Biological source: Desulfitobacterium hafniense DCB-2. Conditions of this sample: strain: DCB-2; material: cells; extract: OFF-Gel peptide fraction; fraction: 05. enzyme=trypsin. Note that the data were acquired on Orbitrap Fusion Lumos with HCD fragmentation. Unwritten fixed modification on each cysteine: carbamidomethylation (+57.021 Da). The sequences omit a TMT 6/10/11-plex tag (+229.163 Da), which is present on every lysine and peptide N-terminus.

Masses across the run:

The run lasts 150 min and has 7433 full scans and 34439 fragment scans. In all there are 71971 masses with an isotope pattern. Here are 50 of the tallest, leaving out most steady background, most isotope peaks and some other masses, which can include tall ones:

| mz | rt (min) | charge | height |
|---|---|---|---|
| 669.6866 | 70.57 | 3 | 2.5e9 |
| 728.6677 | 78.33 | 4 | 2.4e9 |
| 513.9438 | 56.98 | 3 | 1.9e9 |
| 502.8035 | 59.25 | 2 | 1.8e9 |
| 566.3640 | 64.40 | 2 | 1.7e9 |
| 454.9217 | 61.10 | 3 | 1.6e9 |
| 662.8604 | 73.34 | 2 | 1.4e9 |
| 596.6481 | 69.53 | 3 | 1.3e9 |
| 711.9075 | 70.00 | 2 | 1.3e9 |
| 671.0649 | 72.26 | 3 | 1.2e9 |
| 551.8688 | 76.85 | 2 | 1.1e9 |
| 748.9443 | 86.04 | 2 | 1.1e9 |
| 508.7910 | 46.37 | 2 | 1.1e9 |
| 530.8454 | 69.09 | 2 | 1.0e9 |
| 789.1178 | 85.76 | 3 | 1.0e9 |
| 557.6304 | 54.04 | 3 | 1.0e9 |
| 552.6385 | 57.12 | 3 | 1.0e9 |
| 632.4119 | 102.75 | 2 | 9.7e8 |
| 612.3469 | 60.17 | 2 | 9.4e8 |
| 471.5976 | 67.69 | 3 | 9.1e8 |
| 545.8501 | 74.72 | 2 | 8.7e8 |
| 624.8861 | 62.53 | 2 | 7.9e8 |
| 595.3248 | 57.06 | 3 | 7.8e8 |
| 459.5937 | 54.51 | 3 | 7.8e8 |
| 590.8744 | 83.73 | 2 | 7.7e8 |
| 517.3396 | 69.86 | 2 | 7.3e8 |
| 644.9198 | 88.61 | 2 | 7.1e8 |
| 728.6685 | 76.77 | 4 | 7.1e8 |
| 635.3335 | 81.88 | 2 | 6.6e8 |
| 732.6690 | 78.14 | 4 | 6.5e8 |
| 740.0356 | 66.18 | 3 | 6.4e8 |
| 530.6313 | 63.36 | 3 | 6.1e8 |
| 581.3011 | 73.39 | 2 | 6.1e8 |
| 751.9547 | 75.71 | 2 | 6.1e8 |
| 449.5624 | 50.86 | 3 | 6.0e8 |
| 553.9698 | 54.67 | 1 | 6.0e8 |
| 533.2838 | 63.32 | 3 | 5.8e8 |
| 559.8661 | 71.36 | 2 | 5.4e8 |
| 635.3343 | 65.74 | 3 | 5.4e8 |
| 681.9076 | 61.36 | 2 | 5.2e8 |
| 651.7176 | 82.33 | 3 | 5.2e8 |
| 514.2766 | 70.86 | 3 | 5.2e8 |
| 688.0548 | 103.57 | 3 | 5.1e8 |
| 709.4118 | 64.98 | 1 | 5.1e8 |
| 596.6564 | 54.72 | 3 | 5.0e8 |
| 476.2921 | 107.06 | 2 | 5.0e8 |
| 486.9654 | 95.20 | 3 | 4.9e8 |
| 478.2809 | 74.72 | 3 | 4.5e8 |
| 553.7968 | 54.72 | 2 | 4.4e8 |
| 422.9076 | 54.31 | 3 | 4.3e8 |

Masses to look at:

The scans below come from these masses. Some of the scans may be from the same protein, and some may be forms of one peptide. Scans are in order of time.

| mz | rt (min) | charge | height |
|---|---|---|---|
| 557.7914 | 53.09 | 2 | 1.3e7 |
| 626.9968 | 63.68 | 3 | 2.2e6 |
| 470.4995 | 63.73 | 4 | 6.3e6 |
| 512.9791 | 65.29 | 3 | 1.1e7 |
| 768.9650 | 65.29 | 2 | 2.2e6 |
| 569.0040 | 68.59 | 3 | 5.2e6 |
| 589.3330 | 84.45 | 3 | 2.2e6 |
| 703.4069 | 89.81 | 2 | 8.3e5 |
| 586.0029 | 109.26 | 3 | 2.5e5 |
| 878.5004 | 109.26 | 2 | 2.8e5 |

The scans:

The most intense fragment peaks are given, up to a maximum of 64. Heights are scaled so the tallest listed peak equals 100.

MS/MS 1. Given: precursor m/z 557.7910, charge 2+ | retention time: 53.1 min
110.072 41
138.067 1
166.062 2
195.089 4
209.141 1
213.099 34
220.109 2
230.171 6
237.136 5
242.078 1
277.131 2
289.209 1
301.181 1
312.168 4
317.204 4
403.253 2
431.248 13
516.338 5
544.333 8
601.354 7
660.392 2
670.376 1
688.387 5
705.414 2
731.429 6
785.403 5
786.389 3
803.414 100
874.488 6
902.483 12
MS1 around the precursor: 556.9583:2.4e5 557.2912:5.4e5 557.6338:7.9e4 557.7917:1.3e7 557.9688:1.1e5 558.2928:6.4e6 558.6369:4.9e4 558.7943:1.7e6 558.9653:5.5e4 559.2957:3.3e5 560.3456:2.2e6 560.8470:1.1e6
Possible sequences:
1) SNLGSDVHG | 0.99
Protein: Metal dependent phosphohydrolase (Dhaf_3139, B8G0A1)
Annotated peaks:
110.07 H immonium
195.09 y2-H2O
209.14 int. VH-CO
213.10 y2
230.17 tag ion
237.14 int. VH
289.21 a1
312.17 y3
317.20 b1
403.25 a2
431.25 b2
516.34 a3
544.33 b3
601.35 b4
660.39 a5
670.38 b5-H2O
688.39 b5
785.40 b6-H2O
786.39 b6-NH3
803.41 b6
874.49 a7
902.48 b7

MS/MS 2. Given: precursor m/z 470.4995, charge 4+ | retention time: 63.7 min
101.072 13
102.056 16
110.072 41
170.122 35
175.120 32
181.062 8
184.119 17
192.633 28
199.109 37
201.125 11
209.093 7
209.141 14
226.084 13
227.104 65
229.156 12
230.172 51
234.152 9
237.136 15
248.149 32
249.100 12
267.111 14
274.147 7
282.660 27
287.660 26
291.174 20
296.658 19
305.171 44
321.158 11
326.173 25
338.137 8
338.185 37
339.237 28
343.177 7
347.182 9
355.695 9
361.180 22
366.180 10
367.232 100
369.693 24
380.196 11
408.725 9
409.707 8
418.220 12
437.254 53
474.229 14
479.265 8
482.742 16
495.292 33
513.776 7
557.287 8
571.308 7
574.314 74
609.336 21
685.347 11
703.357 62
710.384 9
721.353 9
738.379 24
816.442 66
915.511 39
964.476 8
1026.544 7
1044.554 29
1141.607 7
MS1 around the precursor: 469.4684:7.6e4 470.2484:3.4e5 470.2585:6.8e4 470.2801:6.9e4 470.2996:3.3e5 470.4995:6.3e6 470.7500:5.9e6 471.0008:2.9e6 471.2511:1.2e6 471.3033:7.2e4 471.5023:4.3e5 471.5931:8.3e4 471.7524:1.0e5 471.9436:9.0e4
Possible sequences:
1) HQNEPEVLEHVYR | 0.99
Protein: Metal dependent phosphohydrolase (Dhaf_3139, B8G0A1)
Annotated peaks:
101.07 Q immonium
102.06 E immonium
110.07 H immonium
175.12 y1
184.12 b1^2+
199.11 int. EP-CO
209.09 int. EP-H2O
209.14 int. HV-CO
227.10 int. EP
230.17 tag ion
237.14 int. HV
248.15 b2^2+
249.10 int. EH-H2O
267.11 int. EH
287.66 y4^2+
296.66 b3-NH3^2+
305.17 b3^2+
321.16 y2-NH3
326.17 int. PEV
338.19 y2
339.24 a1
343.18 y5-H2O^2+
361.18 b4-NH3^2+
366.18 int. EHV
367.23 b1
369.69 b4^2+
380.20 int. LEH
408.73 y6^2+
409.71 b5-NH3^2+
418.22 b5^2+
437.25 y3
474.23 b6-NH3^2+
479.27 int. VLEH
482.74 b6^2+
495.29 b2
513.78 y8-H2O^2+
557.29 y4-NH3
571.31 y9^2+
574.31 y4
609.34 b3
685.35 y5-H2O
703.36 y5
710.38 a4
721.35 b4-NH3
738.38 b4
816.44 y6
915.51 y7
964.48 b6
1026.54 y8-H2O
1044.55 y8
1141.61 y9

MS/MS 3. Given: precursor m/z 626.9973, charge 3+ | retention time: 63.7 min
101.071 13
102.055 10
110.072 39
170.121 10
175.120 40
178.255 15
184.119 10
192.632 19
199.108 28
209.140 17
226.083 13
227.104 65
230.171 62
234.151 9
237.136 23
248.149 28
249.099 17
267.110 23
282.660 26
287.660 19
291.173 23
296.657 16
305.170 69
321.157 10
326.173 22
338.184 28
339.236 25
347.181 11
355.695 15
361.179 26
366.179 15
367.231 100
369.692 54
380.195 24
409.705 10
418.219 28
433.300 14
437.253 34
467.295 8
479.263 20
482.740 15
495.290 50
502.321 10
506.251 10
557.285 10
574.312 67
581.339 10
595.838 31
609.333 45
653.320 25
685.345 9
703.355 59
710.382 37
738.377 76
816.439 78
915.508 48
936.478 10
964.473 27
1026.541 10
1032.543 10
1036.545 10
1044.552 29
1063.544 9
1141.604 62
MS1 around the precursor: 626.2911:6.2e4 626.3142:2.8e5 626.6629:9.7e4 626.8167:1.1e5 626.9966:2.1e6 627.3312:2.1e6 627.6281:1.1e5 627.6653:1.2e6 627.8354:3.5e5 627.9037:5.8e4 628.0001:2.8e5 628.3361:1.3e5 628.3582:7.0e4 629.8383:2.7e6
Same neutral mass as scan 2, at another charge and at about the same time. Shared peaks include that scan's y3, y4, y4^2+, y5, y6, y7, y8 and y9.
Possible sequences:
1) HQNEPEVLEHVYR | 0.99
Protein: Metal dependent phosphohydrolase (Dhaf_3139, B8G0A1)
Annotated peaks:
101.07 Q immonium
102.06 E immonium
110.07 H immonium
175.12 y1
184.12 b1^2+
199.11 int. EP-CO
209.14 int. HV-CO
227.10 int. EP
230.17 tag ion
237.14 int. HV
248.15 b2^2+
249.10 int. EH-H2O
267.11 int. EH
287.66 y4^2+
296.66 b3-NH3^2+
305.17 b3^2+
321.16 y2-NH3
326.17 int. PEV
338.18 y2
339.24 a1
361.18 b4-NH3^2+
366.18 int. EHV
367.23 b1
369.69 b4^2+
380.20 int. LEH
409.71 b5-NH3^2+
418.22 b5^2+
437.25 y3
467.30 a2
479.26 int. VLEH
482.74 b6^2+
495.29 b2
557.29 y4-NH3
574.31 y4
581.34 a3
609.33 b3
685.35 y5-H2O
703.36 y5
710.38 a4
738.38 b4
816.44 y6
915.51 y7
936.48 a6
964.47 b6
1026.54 y8-H2O
1044.55 y8
1063.54 b7
1141.60 y9

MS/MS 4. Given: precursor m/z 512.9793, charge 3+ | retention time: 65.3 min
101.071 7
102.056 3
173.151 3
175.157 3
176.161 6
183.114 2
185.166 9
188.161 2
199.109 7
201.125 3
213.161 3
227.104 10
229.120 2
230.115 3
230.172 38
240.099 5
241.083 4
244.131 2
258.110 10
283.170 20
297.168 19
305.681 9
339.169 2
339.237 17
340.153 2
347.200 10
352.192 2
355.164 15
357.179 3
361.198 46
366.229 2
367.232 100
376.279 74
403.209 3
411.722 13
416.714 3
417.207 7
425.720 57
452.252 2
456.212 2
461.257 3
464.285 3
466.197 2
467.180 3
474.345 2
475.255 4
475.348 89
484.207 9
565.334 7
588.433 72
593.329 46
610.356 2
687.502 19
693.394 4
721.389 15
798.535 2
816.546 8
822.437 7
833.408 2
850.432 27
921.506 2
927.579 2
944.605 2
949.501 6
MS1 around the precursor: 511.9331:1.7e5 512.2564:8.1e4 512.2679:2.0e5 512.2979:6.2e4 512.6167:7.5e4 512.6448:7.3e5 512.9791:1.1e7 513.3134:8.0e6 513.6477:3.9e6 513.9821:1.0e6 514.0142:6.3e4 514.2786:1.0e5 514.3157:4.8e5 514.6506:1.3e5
Possible sequences:
1) HPEQEVLVK | 0.99
Protein: endopeptidase La (Dhaf_4930, B8G0I8)
Annotated peaks:
101.07 Q immonium
102.06 E immonium
185.17 int. VL-CO
199.11 int. PE-CO
201.13 int. EV-CO
213.16 int. VL
227.10 int. PE
229.12 int. EV
230.12 int. EQ-CO
230.17 tag ion
240.10 int. EQ-H2O
258.11 int. EQ
297.17 b3^2+
339.17 int. QEV-H2O
339.24 a1
352.19 b4-H2O^2+
355.16 int. PEQ
357.18 int. QEV
361.20 b4^2+
367.23 b1
376.28 y1
416.71 b5-H2O^2+
417.21 b5-NH3^2+
425.72 b5^2+
464.29 b2
475.26 b6^2+
475.35 y2
484.21 int. PEQE
565.33 a3
588.43 y3
593.33 b3
687.50 y4
693.39 a4
721.39 b4
798.54 y5-H2O
816.55 y5
822.44 a5
833.41 b5-NH3
850.43 b5
921.51 a6
927.58 y6-NH3
944.61 y6
949.50 b6

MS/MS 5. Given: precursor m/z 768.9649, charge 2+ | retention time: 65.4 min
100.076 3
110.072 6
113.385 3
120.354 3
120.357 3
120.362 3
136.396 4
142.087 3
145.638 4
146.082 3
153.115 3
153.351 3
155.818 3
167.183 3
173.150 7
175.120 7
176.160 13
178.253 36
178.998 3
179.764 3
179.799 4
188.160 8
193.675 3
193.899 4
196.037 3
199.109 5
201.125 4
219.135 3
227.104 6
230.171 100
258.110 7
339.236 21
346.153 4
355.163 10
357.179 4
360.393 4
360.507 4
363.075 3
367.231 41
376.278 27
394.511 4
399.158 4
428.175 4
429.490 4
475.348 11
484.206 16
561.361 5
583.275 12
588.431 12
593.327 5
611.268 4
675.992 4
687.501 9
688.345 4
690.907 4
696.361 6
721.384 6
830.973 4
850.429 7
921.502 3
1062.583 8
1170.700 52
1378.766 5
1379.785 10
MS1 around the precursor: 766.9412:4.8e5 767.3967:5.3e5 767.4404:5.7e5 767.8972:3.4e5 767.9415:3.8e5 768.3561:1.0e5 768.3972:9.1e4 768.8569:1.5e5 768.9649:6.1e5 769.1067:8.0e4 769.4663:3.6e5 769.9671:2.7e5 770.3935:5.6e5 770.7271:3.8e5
Same neutral mass as scan 4, at another charge and at about the same time. Shared peaks include scan 4's b1, b3, b4, b5, y1, y2, y3 and y4.
Possible sequences:
1) HPEQEVLVK | 0.99
Protein: endopeptidase La (Dhaf_4930, B8G0I8)
Annotated peaks:
110.07 H immonium
230.17 tag ion
339.24 a1
355.16 int. PEQ
357.18 int. QEV
367.23 b1
376.28 y1
475.35 y2
484.21 int. PEQE
583.28 int. PEQEV
588.43 y3
593.33 b3
687.50 y4
696.36 int. PEQEVL
721.38 b4
850.43 b5
1062.58 b7
1170.70 y8

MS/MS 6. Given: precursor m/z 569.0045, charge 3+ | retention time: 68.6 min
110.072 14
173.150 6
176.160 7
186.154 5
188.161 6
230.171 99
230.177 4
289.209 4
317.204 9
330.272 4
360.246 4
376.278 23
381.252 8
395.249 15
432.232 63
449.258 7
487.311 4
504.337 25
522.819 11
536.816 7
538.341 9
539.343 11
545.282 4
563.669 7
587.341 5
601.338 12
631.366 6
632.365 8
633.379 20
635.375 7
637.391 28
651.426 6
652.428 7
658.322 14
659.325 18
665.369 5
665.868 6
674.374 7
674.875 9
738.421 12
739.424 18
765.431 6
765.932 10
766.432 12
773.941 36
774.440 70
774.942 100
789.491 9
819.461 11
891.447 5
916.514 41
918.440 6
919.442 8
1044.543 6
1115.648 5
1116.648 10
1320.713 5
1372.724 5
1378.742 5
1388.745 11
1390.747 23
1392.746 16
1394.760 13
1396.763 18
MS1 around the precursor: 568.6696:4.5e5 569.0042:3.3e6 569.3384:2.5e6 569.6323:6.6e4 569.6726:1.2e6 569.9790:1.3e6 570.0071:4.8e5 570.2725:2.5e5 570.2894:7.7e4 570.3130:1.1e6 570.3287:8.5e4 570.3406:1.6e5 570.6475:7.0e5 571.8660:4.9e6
Possible sequences:
1) SDKPWEQK | 0.99
Protein: Hemerythrin-like metal-binding protein (Dhaf_2262, B8FST2)
Annotated peaks:
230.17 tag ion
289.21 a1
317.20 b1
376.28 y1
395.25 b3^2+
432.23 b2
487.31 y2-NH3
504.34 y2
536.82 b5^2+
601.34 b6^2+
633.38 y3
637.39 y6^2+
665.37 b7^2+
665.87 b7^2+ M+1
789.49 b3
819.46 y4
916.51 y5

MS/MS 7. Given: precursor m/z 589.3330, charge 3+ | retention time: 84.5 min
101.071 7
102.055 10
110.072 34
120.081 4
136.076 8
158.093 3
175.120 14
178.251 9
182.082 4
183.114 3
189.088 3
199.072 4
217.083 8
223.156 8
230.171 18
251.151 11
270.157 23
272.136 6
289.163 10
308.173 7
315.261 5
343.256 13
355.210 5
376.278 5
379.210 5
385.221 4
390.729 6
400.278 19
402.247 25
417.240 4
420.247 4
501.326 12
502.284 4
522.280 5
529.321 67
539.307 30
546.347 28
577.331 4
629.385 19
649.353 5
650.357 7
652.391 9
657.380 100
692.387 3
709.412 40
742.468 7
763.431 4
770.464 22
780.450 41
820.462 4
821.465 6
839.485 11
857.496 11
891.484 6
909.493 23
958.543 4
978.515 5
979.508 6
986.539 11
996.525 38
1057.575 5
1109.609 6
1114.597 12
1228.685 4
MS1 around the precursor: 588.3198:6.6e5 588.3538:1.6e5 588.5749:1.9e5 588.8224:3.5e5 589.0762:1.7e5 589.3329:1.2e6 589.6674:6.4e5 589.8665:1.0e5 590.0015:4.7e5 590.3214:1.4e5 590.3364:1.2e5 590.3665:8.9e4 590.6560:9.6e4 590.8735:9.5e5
Possible sequences:
1) LGEQLSEAGLHLNR | 0.99
Protein: Metal dependent phosphohydrolase (Dhaf_3139, B8G0A1)
Annotated peaks:
101.07 Q immonium
102.06 E immonium
110.07 H immonium
158.09 y1-NH3
175.12 y1
189.09 int. SE-CO
199.07 int. SE-H2O
217.08 int. SE
223.16 int. LH-CO
230.17 tag ion
251.15 int. LH
270.16 y4^2+
272.14 y2-NH3
289.16 y2
308.17 int. GLH
315.26 a1
343.26 b1
355.21 y6^2+
379.21 int. AGLH
385.22 y3-NH3
390.73 y7^2+
400.28 b2
402.25 y3
501.33 a3
522.28 y4-NH3
529.32 b3
539.31 y4
629.39 a4
652.39 y5
657.38 b4
692.39 y6-NH3
709.41 y6
742.47 a5
763.43 y7-NH3
770.46 b5
780.45 y7
839.49 b6-H2O
857.50 b6
891.48 y8-H2O
909.49 y8
958.54 a7
978.52 y9-H2O
979.51 y9-NH3
986.54 b7
996.53 y9
1057.58 b8
1109.61 y10
1114.60 b9

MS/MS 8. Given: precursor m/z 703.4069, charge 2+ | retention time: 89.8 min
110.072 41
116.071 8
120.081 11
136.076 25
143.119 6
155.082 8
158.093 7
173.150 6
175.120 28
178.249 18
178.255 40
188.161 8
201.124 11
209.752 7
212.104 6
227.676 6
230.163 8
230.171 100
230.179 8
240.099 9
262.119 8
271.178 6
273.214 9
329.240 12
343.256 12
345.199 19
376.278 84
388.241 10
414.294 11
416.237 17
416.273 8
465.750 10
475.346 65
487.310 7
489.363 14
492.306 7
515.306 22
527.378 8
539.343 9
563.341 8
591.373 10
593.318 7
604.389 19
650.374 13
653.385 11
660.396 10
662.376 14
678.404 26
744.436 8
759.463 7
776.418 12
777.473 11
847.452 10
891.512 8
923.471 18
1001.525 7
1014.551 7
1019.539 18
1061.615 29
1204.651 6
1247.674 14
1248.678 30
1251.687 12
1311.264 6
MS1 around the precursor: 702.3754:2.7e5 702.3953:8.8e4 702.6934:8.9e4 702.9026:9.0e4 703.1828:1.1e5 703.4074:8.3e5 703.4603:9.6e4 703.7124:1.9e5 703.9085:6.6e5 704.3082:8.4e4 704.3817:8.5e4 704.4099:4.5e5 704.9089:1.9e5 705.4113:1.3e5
Possible sequences:
1) DAVFNATAVIR | 0.99
Protein: endopeptidase La (Dhaf_4930, B8G0I8)
Annotated peaks:
120.08 F immonium
158.09 y1-NH3
175.12 y1
230.17 tag ion
271.18 y2-NH3
345.20 b1
388.24 a2
416.24 b2
487.31 a3
515.31 b3
662.38 b4
744.44 y7
776.42 b5
847.45 b6
891.51 y8
1001.53 b8-H2O
1019.54 b8
1061.62 y10

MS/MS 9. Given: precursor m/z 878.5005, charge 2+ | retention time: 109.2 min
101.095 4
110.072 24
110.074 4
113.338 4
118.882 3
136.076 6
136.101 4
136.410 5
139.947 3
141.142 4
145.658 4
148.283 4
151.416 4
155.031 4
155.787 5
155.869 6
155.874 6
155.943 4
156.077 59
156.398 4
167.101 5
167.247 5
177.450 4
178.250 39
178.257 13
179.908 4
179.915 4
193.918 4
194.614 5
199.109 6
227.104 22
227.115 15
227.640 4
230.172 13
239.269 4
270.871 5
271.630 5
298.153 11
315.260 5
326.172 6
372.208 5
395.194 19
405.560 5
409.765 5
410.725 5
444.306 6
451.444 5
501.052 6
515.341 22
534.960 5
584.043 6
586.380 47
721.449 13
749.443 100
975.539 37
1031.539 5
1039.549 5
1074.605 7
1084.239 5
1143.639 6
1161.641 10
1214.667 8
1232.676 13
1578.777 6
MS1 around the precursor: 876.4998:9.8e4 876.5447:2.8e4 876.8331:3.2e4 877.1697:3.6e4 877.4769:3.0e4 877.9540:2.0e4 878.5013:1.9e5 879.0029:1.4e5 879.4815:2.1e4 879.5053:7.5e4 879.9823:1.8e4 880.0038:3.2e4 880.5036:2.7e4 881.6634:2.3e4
Possible sequences:
1) LTAAYPEVSAIIAAH | 0.99
Protein: Metal dependent phosphohydrolase (Dhaf_3139, B8G0A1)
Annotated peaks:
110.07 H immonium
136.08 Y immonium
156.08 y1
199.11 int. PE-CO
227.10 int. PE
227.12 y2
230.17 tag ion
298.15 y3
315.26 a1
326.17 int. PEV
444.31 b2
515.34 b3
586.38 b4
721.45 a5
749.44 b5
975.54 b7
1074.61 b8
1143.64 b9-H2O
1161.64 b9
1214.67 b10-H2O
1232.68 b10

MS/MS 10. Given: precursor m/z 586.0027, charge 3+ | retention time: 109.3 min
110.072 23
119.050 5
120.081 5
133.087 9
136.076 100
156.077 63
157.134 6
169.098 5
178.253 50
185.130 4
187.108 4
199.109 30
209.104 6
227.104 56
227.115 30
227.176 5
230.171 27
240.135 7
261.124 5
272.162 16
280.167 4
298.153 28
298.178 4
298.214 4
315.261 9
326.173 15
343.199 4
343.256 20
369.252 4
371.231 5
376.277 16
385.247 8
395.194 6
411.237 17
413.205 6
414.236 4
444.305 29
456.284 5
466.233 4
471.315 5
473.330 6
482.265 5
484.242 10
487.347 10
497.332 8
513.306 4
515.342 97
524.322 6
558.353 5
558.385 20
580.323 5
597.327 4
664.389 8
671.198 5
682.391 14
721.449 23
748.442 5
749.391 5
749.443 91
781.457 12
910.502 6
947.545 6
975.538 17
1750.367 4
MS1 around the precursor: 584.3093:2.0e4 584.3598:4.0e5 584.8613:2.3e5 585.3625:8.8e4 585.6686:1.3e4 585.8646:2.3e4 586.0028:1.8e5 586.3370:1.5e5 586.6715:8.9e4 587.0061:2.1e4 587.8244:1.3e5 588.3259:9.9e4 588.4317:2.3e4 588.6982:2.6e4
Same neutral mass as scan 9, at another charge and at about the same time. Shared peaks include that scan's b2, b3, b5, b7, y1, y2 and y3.
Possible sequences:
1) LTAAYPEVSAIIAAH | 0.99
Protein: Metal dependent phosphohydrolase (Dhaf_3139, B8G0A1)
Annotated peaks:
110.07 H immonium
136.08 Y immonium
156.08 y1
157.13 int. AI-CO
169.10 int. VS-H2O
185.13 int. AI
187.11 int. VS
199.11 int. PE-CO
209.10 y2-H2O
227.10 int. PE
227.12 y2
227.18 int. II
230.17 tag ion
261.12 int. YP
272.16 int. SAI
298.15 y3
298.21 int. AII
315.26 a1
326.17 int. PEV
343.26 b1
369.25 int. AIIA
371.23 int. VSAI
385.25 int. SAII
411.24 y4
413.21 int. PEVS
444.31 b2
484.24 int. PEVSA
487.35 a3
497.33 b3-H2O
515.34 b3
524.32 y5
580.32 parent-NH3^3+
597.33 int. PEVSAI
682.39 y7
721.45 a5
749.44 b5
781.46 y8
910.50 y9
947.55 a7
975.54 b7

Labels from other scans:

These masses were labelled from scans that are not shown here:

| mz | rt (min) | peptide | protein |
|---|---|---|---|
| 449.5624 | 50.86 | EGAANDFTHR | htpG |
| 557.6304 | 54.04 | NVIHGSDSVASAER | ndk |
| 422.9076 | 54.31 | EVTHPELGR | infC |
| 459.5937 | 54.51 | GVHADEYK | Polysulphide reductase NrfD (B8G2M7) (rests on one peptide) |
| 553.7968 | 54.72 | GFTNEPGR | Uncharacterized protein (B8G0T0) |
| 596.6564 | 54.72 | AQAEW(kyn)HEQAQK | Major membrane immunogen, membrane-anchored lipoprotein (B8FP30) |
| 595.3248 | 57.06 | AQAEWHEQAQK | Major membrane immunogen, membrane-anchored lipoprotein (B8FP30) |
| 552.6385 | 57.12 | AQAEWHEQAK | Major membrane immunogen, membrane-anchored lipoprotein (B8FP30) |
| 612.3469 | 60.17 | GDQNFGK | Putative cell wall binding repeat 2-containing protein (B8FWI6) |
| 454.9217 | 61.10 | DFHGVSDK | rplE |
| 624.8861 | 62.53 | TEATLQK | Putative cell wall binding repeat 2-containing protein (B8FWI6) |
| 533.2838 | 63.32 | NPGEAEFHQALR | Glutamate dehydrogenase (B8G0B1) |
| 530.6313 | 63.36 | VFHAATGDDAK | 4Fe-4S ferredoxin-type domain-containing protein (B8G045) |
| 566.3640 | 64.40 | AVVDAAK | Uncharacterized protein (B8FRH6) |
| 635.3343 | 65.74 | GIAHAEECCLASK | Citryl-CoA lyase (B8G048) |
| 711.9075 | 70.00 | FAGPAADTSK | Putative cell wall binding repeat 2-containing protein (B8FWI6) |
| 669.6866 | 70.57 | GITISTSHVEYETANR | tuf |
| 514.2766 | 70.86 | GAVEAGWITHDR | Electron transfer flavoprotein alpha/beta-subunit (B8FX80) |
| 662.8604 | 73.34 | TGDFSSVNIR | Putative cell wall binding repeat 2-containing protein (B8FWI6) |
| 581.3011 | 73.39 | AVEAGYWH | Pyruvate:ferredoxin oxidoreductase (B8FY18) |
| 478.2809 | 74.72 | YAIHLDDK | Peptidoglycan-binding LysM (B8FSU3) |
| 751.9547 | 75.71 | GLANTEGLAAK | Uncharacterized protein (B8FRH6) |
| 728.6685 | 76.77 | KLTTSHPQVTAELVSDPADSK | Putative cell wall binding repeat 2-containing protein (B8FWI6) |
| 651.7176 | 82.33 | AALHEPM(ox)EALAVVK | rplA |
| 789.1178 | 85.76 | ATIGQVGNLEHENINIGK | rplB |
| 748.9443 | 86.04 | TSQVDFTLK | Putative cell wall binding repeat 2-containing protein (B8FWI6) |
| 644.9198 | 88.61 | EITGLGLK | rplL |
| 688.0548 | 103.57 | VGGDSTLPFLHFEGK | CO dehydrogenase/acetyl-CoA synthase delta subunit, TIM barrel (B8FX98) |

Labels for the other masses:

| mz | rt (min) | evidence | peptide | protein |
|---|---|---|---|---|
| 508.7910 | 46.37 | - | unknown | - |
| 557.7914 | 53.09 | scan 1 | SNLGSDVHG | Metal dependent phosphohydrolase (B8G0A1) |
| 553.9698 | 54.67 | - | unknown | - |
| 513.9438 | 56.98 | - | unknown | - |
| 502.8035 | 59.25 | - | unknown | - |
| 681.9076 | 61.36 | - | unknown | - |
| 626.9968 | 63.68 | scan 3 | HQNEPEVLEHVYR | Metal dependent phosphohydrolase (B8G0A1) |
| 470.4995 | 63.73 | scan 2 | HQNEPEVLEHVYR | Metal dependent phosphohydrolase (B8G0A1) |
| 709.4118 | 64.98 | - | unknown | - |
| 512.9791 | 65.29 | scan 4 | HPEQEVLVK | endopeptidase La (B8G0I8) |
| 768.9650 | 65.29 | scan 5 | HPEQEVLVK | endopeptidase La (B8G0I8) |
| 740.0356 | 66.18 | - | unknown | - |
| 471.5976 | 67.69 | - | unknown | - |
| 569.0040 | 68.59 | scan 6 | SDKPWEQK | Hemerythrin-like metal-binding protein (B8FST2) |
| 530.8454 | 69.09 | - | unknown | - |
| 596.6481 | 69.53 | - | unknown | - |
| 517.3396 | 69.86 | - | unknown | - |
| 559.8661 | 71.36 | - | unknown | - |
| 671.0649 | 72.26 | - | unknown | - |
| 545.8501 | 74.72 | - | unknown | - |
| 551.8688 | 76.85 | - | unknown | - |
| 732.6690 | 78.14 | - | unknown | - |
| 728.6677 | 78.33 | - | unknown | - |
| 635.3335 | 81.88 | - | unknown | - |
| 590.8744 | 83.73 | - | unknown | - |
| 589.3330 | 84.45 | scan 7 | LGEQLSEAGLHLNR | Metal dependent phosphohydrolase (B8G0A1) |
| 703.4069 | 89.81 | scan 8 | DAVFNATAVIR | endopeptidase La (B8G0I8) |
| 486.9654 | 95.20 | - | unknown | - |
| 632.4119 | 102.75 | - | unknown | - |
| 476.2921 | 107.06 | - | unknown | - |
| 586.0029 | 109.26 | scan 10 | LTAAYPEVSAIIAAH | Metal dependent phosphohydrolase (B8G0A1) |
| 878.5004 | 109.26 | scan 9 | LTAAYPEVSAIIAAH | Metal dependent phosphohydrolase (B8G0A1) |

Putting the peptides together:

- Scans 1, 2, 3, 7, 9 and 10: 4 peptides of Metal dependent phosphohydrolase (Dhaf_3139, B8G0A1). These scans cover residues 247-260, 286-300, 343-355 and 381-389 of its 389 residues.
- Scans 4, 5 and 8: 2 peptides of endopeptidase La (Dhaf_4930, B8G0I8). These scans cover residues 448-456 and 527-537 of its 652 residues.